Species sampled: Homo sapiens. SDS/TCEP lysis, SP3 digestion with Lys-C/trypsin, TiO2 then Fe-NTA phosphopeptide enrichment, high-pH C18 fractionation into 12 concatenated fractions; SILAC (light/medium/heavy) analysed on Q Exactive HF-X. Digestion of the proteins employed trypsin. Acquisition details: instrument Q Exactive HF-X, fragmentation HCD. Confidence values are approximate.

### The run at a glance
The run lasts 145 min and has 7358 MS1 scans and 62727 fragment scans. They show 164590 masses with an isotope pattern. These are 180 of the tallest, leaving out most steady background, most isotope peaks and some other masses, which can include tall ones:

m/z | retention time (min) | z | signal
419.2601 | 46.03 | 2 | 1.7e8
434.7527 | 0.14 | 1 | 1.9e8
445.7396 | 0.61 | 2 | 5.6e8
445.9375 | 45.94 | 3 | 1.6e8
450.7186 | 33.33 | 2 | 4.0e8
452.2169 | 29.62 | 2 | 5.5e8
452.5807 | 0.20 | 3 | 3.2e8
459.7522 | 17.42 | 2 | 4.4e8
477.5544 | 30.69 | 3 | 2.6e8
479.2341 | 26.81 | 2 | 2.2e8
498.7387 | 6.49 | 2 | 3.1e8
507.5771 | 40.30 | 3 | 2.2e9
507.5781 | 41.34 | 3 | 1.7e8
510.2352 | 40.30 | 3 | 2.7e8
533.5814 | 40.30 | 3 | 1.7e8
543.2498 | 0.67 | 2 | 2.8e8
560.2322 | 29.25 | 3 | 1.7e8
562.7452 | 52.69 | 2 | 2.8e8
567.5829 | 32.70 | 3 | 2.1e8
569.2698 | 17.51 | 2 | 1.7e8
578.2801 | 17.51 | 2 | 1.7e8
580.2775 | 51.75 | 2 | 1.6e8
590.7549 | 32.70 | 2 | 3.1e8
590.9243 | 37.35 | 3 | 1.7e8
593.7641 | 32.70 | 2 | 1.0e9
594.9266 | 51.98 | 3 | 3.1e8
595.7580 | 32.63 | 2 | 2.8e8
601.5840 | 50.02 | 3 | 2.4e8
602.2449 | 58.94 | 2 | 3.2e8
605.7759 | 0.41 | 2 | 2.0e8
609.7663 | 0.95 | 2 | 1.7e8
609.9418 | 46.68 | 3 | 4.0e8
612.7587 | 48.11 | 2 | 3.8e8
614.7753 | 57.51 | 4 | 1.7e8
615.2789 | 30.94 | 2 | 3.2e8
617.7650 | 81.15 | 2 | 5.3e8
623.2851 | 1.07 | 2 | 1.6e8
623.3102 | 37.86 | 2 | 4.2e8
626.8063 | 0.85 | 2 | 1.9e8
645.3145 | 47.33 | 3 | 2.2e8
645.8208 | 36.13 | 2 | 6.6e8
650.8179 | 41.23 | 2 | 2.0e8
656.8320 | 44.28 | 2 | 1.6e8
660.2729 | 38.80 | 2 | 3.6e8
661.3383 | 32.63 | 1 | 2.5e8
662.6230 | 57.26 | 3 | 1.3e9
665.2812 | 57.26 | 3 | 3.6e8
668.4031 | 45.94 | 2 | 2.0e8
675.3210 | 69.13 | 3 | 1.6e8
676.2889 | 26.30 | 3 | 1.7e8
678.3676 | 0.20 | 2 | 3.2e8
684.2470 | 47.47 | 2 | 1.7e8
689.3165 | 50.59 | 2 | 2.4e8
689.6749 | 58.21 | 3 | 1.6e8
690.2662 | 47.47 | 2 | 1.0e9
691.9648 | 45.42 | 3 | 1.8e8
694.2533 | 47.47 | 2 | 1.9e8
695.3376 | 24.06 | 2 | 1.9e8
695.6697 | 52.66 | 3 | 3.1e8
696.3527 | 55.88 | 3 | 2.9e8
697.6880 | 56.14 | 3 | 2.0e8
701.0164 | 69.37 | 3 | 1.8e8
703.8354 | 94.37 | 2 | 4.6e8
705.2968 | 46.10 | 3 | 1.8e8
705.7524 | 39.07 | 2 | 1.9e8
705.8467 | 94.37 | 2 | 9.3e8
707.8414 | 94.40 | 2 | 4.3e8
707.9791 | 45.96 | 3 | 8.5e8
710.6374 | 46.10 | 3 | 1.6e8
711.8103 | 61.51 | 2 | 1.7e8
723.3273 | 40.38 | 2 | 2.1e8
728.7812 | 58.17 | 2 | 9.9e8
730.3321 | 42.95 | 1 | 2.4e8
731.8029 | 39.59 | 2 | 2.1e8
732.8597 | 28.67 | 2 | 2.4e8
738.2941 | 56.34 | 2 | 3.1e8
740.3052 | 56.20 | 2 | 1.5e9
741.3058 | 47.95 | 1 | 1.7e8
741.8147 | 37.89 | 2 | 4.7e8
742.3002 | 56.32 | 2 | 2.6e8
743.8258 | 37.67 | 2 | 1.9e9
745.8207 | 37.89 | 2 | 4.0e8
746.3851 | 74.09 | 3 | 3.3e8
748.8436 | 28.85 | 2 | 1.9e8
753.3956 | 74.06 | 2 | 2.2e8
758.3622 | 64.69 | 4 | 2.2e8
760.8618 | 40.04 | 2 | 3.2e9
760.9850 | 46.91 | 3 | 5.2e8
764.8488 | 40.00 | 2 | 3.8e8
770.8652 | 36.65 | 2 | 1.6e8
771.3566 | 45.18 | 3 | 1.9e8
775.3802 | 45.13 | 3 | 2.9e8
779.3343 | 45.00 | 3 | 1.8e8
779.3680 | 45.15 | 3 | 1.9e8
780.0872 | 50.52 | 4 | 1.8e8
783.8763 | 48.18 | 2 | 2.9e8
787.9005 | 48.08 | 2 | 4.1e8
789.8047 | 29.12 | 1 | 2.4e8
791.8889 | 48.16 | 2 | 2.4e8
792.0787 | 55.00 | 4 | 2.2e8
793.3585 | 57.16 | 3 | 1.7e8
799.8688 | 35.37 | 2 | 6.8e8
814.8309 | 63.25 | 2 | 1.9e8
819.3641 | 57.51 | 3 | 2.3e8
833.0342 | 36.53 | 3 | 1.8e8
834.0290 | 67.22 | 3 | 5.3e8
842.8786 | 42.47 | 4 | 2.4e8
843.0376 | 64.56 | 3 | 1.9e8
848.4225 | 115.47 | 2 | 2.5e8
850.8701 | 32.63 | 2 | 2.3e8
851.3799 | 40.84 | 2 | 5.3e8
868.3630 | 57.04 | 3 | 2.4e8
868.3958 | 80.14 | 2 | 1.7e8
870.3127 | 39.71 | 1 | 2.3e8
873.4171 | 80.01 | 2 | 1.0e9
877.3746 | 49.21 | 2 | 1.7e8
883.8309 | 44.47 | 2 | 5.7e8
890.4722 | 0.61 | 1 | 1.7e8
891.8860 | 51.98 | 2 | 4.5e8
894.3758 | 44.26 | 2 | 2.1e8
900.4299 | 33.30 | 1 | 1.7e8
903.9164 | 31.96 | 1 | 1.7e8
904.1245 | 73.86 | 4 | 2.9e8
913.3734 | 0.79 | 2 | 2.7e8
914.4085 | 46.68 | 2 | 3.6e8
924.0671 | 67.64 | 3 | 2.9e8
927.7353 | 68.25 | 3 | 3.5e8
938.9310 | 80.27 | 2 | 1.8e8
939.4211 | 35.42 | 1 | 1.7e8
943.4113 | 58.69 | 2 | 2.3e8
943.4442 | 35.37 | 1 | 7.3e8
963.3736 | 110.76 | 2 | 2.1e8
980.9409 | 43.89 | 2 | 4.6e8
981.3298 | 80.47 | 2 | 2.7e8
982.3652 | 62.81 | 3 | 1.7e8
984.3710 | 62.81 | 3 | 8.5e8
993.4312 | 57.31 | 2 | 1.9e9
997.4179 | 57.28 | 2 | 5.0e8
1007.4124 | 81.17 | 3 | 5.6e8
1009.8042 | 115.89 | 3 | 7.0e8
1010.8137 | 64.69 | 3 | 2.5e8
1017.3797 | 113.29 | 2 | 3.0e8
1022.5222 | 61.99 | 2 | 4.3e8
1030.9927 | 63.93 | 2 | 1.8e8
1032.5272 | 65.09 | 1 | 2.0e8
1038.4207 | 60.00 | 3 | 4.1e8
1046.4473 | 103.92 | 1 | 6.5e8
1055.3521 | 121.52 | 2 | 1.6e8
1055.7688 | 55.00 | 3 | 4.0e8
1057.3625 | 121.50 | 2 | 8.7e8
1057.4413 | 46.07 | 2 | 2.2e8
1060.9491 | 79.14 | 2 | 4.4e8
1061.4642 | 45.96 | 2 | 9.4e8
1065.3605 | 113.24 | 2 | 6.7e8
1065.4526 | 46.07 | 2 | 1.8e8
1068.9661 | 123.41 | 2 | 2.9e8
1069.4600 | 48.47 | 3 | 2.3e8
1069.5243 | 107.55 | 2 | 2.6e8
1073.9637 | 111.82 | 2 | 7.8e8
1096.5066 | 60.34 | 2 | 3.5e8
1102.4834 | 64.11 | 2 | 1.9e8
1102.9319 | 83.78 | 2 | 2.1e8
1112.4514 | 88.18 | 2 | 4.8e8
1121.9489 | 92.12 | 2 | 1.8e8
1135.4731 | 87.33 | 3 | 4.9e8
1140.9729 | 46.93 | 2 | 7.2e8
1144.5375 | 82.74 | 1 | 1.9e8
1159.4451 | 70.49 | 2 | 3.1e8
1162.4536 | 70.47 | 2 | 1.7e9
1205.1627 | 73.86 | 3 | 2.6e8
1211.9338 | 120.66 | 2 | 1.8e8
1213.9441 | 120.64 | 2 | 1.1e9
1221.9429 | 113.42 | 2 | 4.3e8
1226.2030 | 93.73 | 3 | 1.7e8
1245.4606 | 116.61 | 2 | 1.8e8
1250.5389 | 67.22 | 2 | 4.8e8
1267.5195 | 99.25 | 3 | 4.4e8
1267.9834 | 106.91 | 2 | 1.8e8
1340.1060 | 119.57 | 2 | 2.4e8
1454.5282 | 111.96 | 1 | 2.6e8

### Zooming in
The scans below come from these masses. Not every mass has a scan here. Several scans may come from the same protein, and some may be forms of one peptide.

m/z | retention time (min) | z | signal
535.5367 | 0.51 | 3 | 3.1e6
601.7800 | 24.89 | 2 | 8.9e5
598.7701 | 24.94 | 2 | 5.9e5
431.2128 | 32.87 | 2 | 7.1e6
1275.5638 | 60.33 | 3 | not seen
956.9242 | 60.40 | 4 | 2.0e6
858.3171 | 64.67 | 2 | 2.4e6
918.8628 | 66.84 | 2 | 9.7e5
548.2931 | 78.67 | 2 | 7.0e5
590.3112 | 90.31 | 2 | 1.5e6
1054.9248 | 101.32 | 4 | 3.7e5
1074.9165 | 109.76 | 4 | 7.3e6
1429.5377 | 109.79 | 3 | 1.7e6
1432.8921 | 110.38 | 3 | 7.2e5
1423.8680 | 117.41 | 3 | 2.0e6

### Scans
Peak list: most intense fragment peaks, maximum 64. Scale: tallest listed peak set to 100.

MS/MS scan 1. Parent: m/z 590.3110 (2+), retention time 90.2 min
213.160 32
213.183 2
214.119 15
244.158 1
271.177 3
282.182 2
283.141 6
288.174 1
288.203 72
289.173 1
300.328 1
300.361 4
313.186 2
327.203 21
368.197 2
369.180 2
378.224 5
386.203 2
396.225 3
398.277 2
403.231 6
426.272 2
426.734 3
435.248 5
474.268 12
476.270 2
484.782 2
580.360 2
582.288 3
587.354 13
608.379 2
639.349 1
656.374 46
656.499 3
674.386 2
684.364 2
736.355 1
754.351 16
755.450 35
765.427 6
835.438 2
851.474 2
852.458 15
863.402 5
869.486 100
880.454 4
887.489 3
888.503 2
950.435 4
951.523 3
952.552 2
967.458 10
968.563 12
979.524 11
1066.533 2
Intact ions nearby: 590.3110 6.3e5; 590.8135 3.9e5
Top hit: IVNVS[Phospho]LADLR, probability 0.99
Identified fragments:
213.160: b2
214.119: internal VN
271.177: y2-NH3
288.203: y2
313.186: internal VNV
327.203: b3
378.224: y7-H3PO4^2+
386.203: y3-NH3
398.277: a4
403.231: y3
426.272: b4
435.248: y8-H3PO4^2+
474.268: y4
484.782: y9-H3PO4^2+
587.354: y5
608.379: b6-H3PO4
656.374: y6-H3PO4
754.351: y6
869.486: y8-H3PO4
950.435: y8-NH3
967.458: y8
1066.533: y9

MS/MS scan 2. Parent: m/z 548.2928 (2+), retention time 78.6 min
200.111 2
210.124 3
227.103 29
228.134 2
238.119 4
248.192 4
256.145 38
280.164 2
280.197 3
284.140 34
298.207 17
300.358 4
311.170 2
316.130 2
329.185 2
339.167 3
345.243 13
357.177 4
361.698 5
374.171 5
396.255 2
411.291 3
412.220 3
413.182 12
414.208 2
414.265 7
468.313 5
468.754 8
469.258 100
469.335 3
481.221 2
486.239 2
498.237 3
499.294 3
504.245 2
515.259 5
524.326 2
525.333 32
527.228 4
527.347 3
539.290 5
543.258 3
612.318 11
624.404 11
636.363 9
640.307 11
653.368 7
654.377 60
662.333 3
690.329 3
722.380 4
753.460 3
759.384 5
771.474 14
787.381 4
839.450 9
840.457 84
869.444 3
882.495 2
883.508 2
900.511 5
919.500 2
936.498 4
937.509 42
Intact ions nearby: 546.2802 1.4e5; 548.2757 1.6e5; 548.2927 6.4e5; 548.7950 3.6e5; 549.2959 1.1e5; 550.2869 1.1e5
Top hit: GTPWEGGLFK[Label:2H(4)], probability 0.99
Identified fragments:
228.134: a3
238.119: b3-H2O
256.145: internal PW-CO
280.197: y2-H2O
284.140: internal PW
298.207: y2
316.130: internal WE
357.177: internal EGGL
411.291: y3
412.220: y7-NH3^2+
413.182: internal PWE
468.313: y4
469.258: y8^2+
525.333: y5
527.228: internal PWEGG
539.290: precursor-H2O^2+
636.363: y6-H2O
640.307: internal PWEGGL
654.377: y6
840.457: y7
919.500: y8-H2O
937.509: y8

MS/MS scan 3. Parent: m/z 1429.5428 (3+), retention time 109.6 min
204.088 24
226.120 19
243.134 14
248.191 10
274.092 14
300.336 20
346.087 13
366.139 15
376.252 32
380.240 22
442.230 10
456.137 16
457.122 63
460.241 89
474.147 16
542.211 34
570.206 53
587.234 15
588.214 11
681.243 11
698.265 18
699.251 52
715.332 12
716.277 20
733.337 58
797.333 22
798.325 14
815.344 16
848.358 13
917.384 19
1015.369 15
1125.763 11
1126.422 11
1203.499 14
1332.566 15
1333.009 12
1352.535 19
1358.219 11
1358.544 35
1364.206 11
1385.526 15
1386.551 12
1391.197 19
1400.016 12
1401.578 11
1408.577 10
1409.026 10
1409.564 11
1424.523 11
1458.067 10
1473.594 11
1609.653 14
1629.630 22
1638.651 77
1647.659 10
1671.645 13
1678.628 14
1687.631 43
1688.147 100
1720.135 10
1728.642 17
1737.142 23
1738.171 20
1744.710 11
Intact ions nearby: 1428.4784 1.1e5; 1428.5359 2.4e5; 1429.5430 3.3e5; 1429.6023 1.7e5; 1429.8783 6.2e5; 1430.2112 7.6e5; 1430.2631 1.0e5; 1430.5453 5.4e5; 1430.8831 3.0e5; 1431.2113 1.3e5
Top hit: QDDDLEVPAYEDIFRDEEEDEEHS[Phospho]GNDS[Phospho]DGSEPSEK, probability 0.60; or QDDDLEVPAY[Phospho]EDIFRDEEEDEEHSGNDS[Phospho]DGSEPSEK, probability 0.25
Same sequence; the site is what is uncertain.
Identified fragments for the leading candidate:
243.134: internal LE
346.087: internal DDD
442.230: y4-H2O
456.137: b4-H2O
457.122: b4-NH3
460.241: y4
474.147: b4
570.206: b5-NH3
587.234: b5
698.265: b6-H2O
699.251: b6-NH3
715.332: y7-H2O
716.277: b6
733.337: y7
797.333: b7-H2O
798.325: b7-NH3
815.344: b7
848.358: y8
917.384: y9-H3PO4
1015.369: y9
1203.499: y12-H3PO4
1332.566: b22-H2O^2+
1400.016: y24-H3PO4^2+
1401.578: b23-NH3^2+
1687.631: y29-H3PO4^2+
1688.147: y29-H3PO4^2+ M+1
1720.135: b28^2+
1728.642: b29-H3PO4^2+

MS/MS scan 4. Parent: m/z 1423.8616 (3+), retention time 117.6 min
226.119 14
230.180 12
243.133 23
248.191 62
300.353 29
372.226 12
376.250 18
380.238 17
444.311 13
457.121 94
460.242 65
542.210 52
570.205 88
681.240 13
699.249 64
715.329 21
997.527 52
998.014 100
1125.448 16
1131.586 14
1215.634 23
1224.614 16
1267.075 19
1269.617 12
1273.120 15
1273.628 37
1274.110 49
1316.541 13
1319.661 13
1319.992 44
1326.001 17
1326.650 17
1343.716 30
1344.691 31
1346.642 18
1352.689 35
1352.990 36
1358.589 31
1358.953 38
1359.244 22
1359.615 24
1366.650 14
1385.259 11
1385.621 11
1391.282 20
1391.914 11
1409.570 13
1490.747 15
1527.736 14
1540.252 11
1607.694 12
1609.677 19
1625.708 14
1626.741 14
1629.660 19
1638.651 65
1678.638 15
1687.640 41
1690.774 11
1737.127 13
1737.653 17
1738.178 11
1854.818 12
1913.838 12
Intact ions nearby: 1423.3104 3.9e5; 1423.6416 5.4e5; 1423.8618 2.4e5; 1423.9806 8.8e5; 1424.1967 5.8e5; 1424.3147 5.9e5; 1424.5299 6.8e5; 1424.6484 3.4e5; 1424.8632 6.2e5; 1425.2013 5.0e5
Top hit: [Gln->pyro-Glu]-QDDDLEVPAYEDIFRDEEEDEEHSGNDS[Phospho]DGS[Phospho]EPSEK, probability 0.30; or [Gln->pyro-Glu]-QDDDLEVPAYEDIFRDEEEDEEHS[Phospho]GNDSDGS[Phospho]EPSEK, probability 0.15; or [Gln->pyro-Glu]-QDDDLEVPAY[Phospho]EDIFRDEEEDEEHSGNDSDGS[Phospho]EPSEK, probability 0.05
Same sequence; the site is what is uncertain.
Identified fragments for the leading candidate:
457.121: b4
460.242: y4
542.210: a5
570.205: b5
681.240: b6-H2O
699.249: b6
715.329: y7-H3PO4
1687.640: y29-H3PO4^2+

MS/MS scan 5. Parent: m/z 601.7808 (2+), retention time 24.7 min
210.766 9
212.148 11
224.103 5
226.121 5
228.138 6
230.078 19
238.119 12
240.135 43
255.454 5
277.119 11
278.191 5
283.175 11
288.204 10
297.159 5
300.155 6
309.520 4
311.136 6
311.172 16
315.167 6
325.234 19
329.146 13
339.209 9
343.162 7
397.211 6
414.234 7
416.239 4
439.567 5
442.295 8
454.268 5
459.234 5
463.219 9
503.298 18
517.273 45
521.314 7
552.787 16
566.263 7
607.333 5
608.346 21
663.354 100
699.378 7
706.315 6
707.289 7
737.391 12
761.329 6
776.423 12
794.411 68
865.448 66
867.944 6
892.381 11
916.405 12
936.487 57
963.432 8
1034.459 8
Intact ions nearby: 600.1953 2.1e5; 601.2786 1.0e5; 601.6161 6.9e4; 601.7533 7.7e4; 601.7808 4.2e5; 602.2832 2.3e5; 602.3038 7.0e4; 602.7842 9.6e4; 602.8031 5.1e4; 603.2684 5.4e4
Top hit: APAAGESLS[Phospho]GTR[Label:13C(6)], probability 0.75; or APAAGES[Phospho]LSGTR[Label:13C(6)], probability 0.25
Same sequence; the site is what is uncertain.
Identified fragments for the leading candidate:
240.135: b3
283.175: a4
297.159: internal PAAG
311.172: b4
329.146: internal AAGE
339.209: y3
517.273: y11-H3PO4^2+
521.314: y5-H3PO4
552.787: precursor-H3PO4^2+
566.263: y11^2+
608.346: y6-H3PO4
706.315: y6
737.391: y7-H3PO4
794.411: y8-H3PO4
865.448: y9-H3PO4
892.381: y8
936.487: y10-H3PO4
963.432: y9
1034.459: y10

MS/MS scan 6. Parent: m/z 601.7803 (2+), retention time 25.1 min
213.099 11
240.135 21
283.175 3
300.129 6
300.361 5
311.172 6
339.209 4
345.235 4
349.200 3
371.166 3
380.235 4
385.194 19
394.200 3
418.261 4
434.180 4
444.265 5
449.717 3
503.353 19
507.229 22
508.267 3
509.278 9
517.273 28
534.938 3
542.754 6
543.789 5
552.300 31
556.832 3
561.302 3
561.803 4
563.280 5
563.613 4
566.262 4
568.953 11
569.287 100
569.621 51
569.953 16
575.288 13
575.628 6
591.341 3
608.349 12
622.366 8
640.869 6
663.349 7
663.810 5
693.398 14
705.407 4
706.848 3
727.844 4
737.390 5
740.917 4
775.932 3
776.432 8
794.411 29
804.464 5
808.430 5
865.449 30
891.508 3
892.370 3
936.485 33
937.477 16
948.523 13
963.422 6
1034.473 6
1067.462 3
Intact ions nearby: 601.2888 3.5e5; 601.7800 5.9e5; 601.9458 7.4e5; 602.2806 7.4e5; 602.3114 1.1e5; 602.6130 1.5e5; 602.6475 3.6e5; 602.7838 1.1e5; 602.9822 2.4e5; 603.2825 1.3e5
Top hit: APAAGES[Phospho]LSGTR[Label:13C(6)], probability 0.70; or APAAGESLS[Phospho]GTR[Label:13C(6)], probability 0.25
Same sequence; the site is what is uncertain.
Identified fragments for the leading candidate:
240.135: b3
283.175: a4
311.172: b4
339.209: y3
517.273: y11-H3PO4^2+
566.262: y11^2+
608.349: y6-H3PO4
737.390: y7-H3PO4
794.411: y8-H3PO4
865.449: y9-H3PO4
936.485: y10-H3PO4
963.422: y9
1034.473: y10

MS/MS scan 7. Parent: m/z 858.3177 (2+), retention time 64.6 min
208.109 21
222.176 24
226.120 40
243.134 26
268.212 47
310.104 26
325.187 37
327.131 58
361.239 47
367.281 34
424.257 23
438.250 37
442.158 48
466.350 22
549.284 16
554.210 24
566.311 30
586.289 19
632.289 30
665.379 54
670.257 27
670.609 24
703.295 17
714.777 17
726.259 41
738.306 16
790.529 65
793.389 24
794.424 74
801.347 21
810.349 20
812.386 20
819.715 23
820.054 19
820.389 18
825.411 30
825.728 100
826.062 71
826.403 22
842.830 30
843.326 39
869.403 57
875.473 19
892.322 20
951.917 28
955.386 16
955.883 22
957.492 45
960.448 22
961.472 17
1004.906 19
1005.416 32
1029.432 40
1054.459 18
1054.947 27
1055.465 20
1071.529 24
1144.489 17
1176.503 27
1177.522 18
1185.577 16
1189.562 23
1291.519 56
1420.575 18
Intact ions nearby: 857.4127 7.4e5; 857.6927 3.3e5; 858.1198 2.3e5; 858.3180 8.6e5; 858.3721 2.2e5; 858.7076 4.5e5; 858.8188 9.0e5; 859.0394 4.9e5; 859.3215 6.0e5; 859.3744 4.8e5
Top hit: S[Phospho]QEDFC[Carbamidomethyl]GPEHSTEL, probability 0.99
Identified fragments:
243.134: y2-H2O
327.131: b3-H3PO4
442.158: b4-H3PO4
586.289: y5
812.386: y7
869.403: y8
1029.432: y9
1176.503: y10
1291.519: y11
1420.575: y12

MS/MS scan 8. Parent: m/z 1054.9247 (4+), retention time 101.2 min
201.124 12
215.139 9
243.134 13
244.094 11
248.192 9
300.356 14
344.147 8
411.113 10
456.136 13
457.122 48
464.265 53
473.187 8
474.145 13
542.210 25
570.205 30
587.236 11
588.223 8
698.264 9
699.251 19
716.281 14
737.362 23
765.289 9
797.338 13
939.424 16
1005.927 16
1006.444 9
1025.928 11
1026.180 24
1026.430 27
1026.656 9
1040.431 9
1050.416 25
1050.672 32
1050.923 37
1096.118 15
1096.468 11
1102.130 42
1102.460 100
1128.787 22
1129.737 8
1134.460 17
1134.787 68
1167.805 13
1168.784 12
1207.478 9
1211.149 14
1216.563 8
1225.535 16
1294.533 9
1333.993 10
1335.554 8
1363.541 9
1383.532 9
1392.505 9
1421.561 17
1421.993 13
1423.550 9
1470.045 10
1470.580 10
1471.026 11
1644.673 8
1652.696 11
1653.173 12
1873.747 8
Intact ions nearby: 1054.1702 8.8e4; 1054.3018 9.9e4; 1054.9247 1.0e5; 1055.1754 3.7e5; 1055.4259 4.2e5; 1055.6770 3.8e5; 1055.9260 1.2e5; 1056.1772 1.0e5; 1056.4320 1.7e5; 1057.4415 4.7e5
Top hit: QDDDLEVPAYEDIFR[Label:13C(6)]DEEEDEEHS[Phospho]GNDSDGSEPSEK[Label:2H(4)], probability 0.85
Identified fragments:
215.139: internal LE-CO
243.134: internal LE
244.094: b2
344.147: internal DDL
456.136: b4-H2O
457.122: b4-NH3
464.265: y4
473.187: internal DDLE
474.145: b4
570.205: b5-NH3
587.236: b5
698.264: b6-H2O
699.251: b6-NH3
716.281: b6
737.362: y7
765.289: y14^2+
797.338: b7-H2O
939.424: y9
1050.416: precursor-H2O^4+
1050.672: precursor-NH3^4+
1050.923: precursor-NH3^4+ M+1
1134.787: y29^3+
1167.805: y30^3+
1225.535: y12
1294.533: y13-H3PO4
1335.554: b22-H2O^2+
1363.541: y35^3+
1392.505: y13
1652.696: y29-H3PO4^2+
1653.173: y28^2+

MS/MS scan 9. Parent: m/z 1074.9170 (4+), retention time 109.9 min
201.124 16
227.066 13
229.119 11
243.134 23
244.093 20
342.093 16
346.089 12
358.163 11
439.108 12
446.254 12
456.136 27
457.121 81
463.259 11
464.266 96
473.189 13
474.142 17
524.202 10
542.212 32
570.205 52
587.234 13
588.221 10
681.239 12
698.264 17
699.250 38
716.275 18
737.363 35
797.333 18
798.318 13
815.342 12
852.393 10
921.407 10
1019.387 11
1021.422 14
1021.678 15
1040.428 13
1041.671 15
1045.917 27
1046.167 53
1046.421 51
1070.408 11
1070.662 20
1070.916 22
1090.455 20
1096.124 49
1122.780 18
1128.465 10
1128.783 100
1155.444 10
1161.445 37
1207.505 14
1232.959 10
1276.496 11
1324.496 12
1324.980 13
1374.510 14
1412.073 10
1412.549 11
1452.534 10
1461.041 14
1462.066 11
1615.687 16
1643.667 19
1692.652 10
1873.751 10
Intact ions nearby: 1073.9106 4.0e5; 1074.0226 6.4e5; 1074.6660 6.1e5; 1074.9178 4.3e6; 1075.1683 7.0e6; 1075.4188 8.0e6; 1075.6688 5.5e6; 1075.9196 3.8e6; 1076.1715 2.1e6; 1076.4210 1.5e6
Compared with scan 8, this peptide measures about 79.97 Da heavier. Recurring here: that scan's b2, b4, b5, b6, y4 and y7. Shifted by that mass, divided by the ion's charge: scan 8's y9 to 1019.387, y29^3+ to 1161.445.
Top hit: QDDDLEVPAYEDIFR[Label:13C(6)]DEEEDEEHS[Phospho]GNDS[Phospho]DGSEPSEK[Label:2H(4)], probability 0.65; or QDDDLEVPAY[Phospho]EDIFR[Label:13C(6)]DEEEDEEHSGNDS[Phospho]DGSEPSEK[Label:2H(4)], probability 0.25
Same sequence; the site is what is uncertain.
Identified fragments for the leading candidate:
201.124: internal DL-CO
227.066: b2-NH3
229.119: internal DL
243.134: internal LE
244.093: b2
342.093: b3-NH3
346.089: internal DDD
358.163: internal DLE
446.254: y4-H2O
456.136: b4-H2O
457.121: b4-NH3
464.266: y4
473.189: internal DDLE
474.142: b4
570.205: b5-NH3
587.234: b5
698.264: b6-H2O
699.250: b6-NH3
716.275: b6
737.363: y7
797.333: b7-H2O
798.318: b7-NH3
815.342: b7
852.393: y8
921.407: y9-H3PO4
1019.387: y9
1070.408: precursor-H2O^4+
1070.662: precursor-NH3^4+
1070.916: precursor-NH3^4+ M+1
1161.445: y29^3+
1207.505: y12-H3PO4
1374.510: y13-H3PO4
1692.652: y29-H3PO4^2+

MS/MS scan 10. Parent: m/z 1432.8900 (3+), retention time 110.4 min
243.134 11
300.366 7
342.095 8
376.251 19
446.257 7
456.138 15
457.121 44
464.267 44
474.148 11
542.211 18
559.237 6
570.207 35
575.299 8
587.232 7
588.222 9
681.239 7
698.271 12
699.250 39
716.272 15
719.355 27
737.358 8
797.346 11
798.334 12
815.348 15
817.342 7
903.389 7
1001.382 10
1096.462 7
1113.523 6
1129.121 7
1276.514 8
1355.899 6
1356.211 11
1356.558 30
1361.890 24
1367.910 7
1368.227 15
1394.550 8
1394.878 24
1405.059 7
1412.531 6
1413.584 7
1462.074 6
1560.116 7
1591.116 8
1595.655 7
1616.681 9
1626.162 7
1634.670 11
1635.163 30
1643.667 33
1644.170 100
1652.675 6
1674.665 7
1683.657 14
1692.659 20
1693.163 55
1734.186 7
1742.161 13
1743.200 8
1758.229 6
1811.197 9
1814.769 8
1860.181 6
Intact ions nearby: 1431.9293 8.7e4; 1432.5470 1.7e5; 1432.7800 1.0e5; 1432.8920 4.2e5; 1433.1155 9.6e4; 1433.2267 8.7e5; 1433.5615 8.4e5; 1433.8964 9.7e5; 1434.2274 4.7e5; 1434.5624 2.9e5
Relative to scan 8, this peptide measures about 79.98 Da heavier. Shared peaks include that scan's b4, b5, b6 and y4. Shifted by that mass: that scan's y7 to 817.342.
Top hit: QDDDLEVPAYEDIFR[Label:13C(6)]DEEEDEEHSGNDS[Phospho]DGS[Phospho]EPSEK[Label:2H(4)], probability 0.70; or QDDDLEVPAYEDIFR[Label:13C(6)]DEEEDEEHS[Phospho]GNDSDGS[Phospho]EPSEK[Label:2H(4)], probability 0.10
Same sequence; the site is what is uncertain.
Identified fragments for the leading candidate:
243.134: internal LE
342.095: b3-NH3
446.257: y4-H2O
456.138: b4-H2O
457.121: b4-NH3
464.267: y4
474.148: b4
559.237: a5
570.207: b5-NH3
575.299: y5-H2O
587.232: b5
698.271: b6-H2O
699.250: b6-NH3
716.272: b6
719.355: y7-H3PO4
797.346: b7-H2O
815.348: b7
817.342: y7
1001.382: y9-H3PO4
1405.059: y24-H3PO4^2+
1591.116: b27-NH3^2+
1692.659: y29-H3PO4^2+
1693.163: y29-H3PO4^2+ M+1

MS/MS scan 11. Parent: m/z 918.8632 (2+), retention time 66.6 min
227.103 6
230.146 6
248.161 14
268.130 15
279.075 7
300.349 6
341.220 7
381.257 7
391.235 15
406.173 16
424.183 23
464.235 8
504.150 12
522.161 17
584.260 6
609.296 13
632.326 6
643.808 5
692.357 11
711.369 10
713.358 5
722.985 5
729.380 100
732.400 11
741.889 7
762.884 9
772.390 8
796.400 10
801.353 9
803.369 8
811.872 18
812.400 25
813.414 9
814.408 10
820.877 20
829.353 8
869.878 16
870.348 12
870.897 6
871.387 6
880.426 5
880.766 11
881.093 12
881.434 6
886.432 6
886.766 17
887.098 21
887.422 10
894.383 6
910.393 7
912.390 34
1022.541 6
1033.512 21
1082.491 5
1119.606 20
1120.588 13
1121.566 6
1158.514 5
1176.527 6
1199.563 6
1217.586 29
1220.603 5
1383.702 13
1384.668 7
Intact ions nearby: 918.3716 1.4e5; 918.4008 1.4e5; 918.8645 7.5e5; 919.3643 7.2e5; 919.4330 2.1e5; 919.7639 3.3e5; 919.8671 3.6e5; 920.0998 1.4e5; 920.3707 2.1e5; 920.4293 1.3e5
Top hit: T[Phospho]PSSS[Phospho]PPIT[Phospho]PPASETK, probability 0.85; or TPS[Phospho]SS[Phospho]PPIT[Phospho]PPASETK, probability 0.05
Same sequence; the site is what is uncertain.
Identified fragments for the leading candidate:
248.161: y2
268.130: b3-H3PO4
279.075: b2
464.235: y4
522.161: b5-H3PO4
609.296: y11^2+
632.326: y6
643.808: y12-H3PO4^2+
711.369: y7-H2O
729.380: y7
829.353: b8-H3PO4
869.878: precursor-H3PO4^2+
910.393: y8
1119.606: y11-H3PO4
1199.563: y11-H2O
1217.586: y11

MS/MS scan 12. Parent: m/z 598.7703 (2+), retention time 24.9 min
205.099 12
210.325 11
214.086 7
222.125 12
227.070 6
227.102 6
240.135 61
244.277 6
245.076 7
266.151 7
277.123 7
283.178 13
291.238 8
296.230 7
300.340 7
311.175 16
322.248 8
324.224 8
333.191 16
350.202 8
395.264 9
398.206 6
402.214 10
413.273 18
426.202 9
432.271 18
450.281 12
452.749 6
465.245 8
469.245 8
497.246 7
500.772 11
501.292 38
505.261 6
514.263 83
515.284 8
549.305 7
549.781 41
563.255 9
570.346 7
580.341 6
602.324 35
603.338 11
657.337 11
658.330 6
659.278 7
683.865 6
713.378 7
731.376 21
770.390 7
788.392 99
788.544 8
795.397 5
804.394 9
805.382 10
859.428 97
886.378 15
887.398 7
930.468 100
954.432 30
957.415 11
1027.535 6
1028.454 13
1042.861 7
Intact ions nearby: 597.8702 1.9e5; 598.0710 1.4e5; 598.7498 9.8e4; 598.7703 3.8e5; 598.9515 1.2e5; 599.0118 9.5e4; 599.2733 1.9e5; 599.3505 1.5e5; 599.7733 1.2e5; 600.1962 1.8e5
Top hit: APAAGESLS[Phospho]GTR, probability 0.75; or APAAGES[Phospho]LSGTR, probability 0.25
Same sequence; the site is what is uncertain.
Identified fragments for the leading candidate:
222.125: b3-H2O
240.135: b3
283.178: a4
311.175: b4
333.191: y3
402.214: y4-H3PO4
426.202: internal PAAGE
469.245: a6
497.246: b6
514.263: y11-H3PO4^2+
549.781: precursor-H3PO4^2+
563.255: y11^2+
602.324: y6-H3PO4
731.376: y7-H3PO4
788.392: y8-H3PO4
859.428: y9-H3PO4
886.378: y8
930.468: y10-H3PO4
957.415: y9
1027.535: y11-H3PO4
1028.454: y10

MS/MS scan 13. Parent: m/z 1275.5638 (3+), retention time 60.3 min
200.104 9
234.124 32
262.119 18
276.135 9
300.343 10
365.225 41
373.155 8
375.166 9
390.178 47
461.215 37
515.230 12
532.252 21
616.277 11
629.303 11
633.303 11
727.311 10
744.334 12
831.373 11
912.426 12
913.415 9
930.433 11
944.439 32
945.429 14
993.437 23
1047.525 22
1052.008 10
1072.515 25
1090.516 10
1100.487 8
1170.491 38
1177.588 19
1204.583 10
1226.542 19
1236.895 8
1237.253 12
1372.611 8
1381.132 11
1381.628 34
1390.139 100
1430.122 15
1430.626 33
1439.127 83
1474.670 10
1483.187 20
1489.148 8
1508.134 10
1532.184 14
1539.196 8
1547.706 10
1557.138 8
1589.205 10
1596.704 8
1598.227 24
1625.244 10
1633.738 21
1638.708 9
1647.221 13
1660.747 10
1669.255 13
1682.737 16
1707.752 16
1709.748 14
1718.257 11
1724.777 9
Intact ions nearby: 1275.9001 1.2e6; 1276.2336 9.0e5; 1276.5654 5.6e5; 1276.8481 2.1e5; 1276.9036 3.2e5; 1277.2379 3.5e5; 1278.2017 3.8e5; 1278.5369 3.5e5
Top hit: NFQAATESVPNSGNIHNGSLEQTEEPETSSHS[Phospho]PSR[Label:13C(6)], probability 0.55; or NFQAATESVPNSGNIHNGSLEQTEEPETSS[Phospho]HSPSR[Label:13C(6)], probability 0.15; or NFQAATESVPNSGNIHNGSLEQTEEPETS[Phospho]SHSPSR[Label:13C(6)], probability 0.15
Same sequence; the site is what is uncertain.
Identified fragments for the leading candidate:
200.104: internal QA
234.124: a2
262.119: b2
276.135: internal FQ
365.225: y3
373.155: b3-NH3
390.178: b3
461.215: b4
515.230: b5-NH3
532.252: b5
616.277: b6-NH3
633.303: b6
744.334: b7-H2O
930.433: b9-H2O
1072.515: y10-H3PO4
1170.491: y10
1390.139: y26-H3PO4^2+
1430.122: y26-H2O^2+
1430.626: y26-H2O^2+ M+1
1439.127: y26^2+
1532.184: y28^2+
1547.706: y29-H3PO4^2+
1596.704: y29^2+
1598.227: y30-H3PO4^2+
1633.738: y31-H3PO4^2+
1638.708: b31-NH3^2+
1647.221: b31^2+
1669.255: y32-H3PO4^2+
1682.737: y31^2+
1709.748: y32-NH3^2+
1718.257: y32^2+

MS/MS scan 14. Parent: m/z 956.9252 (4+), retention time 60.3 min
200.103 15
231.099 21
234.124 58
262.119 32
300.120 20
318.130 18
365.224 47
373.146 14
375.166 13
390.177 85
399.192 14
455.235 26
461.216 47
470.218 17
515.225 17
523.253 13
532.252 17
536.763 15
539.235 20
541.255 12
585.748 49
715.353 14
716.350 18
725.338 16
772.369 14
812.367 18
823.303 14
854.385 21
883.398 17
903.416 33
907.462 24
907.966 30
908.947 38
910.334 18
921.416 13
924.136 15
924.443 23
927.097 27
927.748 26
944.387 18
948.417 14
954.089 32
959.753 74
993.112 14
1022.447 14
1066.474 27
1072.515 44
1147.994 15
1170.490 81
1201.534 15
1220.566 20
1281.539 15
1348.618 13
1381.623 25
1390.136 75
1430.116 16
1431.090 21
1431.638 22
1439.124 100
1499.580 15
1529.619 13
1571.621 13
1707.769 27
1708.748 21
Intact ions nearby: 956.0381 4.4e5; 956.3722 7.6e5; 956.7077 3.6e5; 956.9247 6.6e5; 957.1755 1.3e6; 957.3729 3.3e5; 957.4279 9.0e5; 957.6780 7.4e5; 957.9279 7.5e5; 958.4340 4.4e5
Top hit: NFQAATESVPNSGNIHNGSLEQTEEPETSSHS[Phospho]PSR[Label:13C(6)], probability 0.55; or NFQAATESVPNSGNIHNGSLEQTEEPETSS[Phospho]HSPSR[Label:13C(6)], probability 0.15; or NFQAATESVPNSGNIHNGSLEQTEEPETS[Phospho]SHSPSR[Label:13C(6)], probability 0.10; or NFQAATESVPNSGNIHNGSLEQTEEPET[Phospho]SSHSPSR[Label:13C(6)], probability 0.05
Same sequence; the site is what is uncertain.
Identified fragments for the leading candidate:
200.103: internal QA
231.099: internal TE
234.124: a2
262.119: b2
300.120: internal TES-H2O
318.130: internal TES
365.224: y3
373.146: internal NSGN
390.177: b3
461.216: b4
515.225: b5-NH3
532.252: b5
536.763: y10-H3PO4^2+
585.748: y10^2+
944.387: y8
959.753: y26^3+
1072.515: y10-H3PO4
1147.994: y20^2+
1170.490: y10
1390.136: y26-H3PO4^2+
1430.116: y26-H2O^2+
1431.638: y13-H3PO4
1439.124: y26^2+
1529.619: y13

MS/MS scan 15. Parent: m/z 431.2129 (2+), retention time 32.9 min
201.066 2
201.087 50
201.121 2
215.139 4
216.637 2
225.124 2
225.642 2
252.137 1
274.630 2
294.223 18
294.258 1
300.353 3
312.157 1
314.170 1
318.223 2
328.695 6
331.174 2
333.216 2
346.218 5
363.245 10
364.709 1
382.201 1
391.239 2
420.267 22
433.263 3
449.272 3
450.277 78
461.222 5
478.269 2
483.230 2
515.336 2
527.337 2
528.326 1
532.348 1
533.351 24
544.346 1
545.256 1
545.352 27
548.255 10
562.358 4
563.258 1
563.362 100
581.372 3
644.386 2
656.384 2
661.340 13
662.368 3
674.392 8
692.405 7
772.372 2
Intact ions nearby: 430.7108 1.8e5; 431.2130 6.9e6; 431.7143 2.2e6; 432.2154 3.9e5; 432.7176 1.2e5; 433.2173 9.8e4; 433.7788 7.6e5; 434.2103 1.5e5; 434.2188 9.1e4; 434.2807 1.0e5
Top hit: AEISS[Phospho]IR[Label:13C(6)], probability 0.65; or AELSS[Phospho]IR[Label:13C(6)], probability 0.35
Leucine and isoleucine cannot be told apart here.
Identified fragments for the leading candidate:
201.087: b2
201.121: internal IS
225.642: y4-H3PO4^2+
274.630: y4^2+
294.223: y2
314.170: b3
331.174: y5^2+
363.245: y3-H3PO4
450.277: y4-H3PO4
461.222: y3
548.255: y4
563.362: y5-H3PO4
661.340: y5
692.405: y6-H3PO4
772.372: y6-H2O

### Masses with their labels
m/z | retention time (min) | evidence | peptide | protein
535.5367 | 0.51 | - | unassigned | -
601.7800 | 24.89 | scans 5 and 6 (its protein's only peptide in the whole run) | APAAGESLS[Phospho]GTR[Label:13C(6)] (site uncertain) | TBC1D10A (rests on one peptide)
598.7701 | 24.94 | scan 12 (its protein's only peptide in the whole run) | APAAGESLS[Phospho]GTR (site uncertain) | TBC1D10A (rests on one peptide)
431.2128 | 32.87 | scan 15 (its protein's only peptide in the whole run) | AEISS[Phospho]IR[Label:13C(6)] (I or L uncertain) | PLEKHA5 (or a close relative) (rests on one peptide)
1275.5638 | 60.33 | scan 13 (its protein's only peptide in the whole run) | NFQAATESVPNSGNIHNGSLEQTEEPETSSHS[Phospho]PSR[Label:13C(6)] (site uncertain) | FAM193A (rests on one peptide)
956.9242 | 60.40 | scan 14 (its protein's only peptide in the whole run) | NFQAATESVPNSGNIHNGSLEQTEEPETSSHS[Phospho]PSR[Label:13C(6)] (site uncertain) | FAM193A (rests on one peptide)
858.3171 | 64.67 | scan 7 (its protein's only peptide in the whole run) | S[Phospho]QEDFC[Carbamidomethyl]GPEHSTEL | DTL (rests on one peptide)
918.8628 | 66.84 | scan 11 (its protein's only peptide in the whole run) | T[Phospho]PSSS[Phospho]PPIT[Phospho]PPASETK (site uncertain) | DTL (rests on one peptide)
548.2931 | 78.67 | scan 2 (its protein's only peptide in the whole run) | GTPWEGGLFK[Label:2H(4)] | UBE2I (rests on one peptide)
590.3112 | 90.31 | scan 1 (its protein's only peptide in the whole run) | IVNVS[Phospho]LADLR | PLEKHA5 (or a close relative) (rests on one peptide)
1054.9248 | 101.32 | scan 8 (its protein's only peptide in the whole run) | QDDDLEVPAYEDIFR[Label:13C(6)]DEEEDEEHS[Phospho]GNDSDGSEPSEK[Label:2H(4)] | CDC45 (rests on one peptide)
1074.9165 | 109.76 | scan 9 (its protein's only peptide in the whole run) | QDDDLEVPAYEDIFR[Label:13C(6)]DEEEDEEHS[Phospho]GNDS[Phospho]DGSEPSEK[Label:2H(4)] (site uncertain) | CDC45 (rests on one peptide)
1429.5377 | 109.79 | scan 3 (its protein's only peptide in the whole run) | QDDDLEVPAYEDIFRDEEEDEEHS[Phospho]GNDS[Phospho]DGSEPSEK (site uncertain) | CDC45 (rests on one peptide)
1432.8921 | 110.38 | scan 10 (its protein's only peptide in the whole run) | QDDDLEVPAYEDIFR[Label:13C(6)]DEEEDEEHSGNDS[Phospho]DGS[Phospho]EPSEK[Label:2H(4)] (site uncertain) | CDC45 (rests on one peptide)
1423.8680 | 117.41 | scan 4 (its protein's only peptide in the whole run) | [Gln->pyro-Glu]-QDDDLEVPAYEDIFRDEEEDEEHSGNDS[Phospho]DGS[Phospho]EPSEK (only a guess) | CDC45, if the peptide is right (rests on one peptide)

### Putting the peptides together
- Scans 1 and 15: 2 peptides of Isoform 2 of Pleckstrin homology domain-containing family A member 5 (PLEKHA5, Q9HAU0-2). These scans cover residues 378-387 and 631-637 of its 1174 residues. Each could also come from a close relative.
- Scans 7 and 11: 2 peptides of Denticleless protein homolog (DTL, Q9NZJ0). These scans cover residues 508-523 and 717-730 of its 730 residues.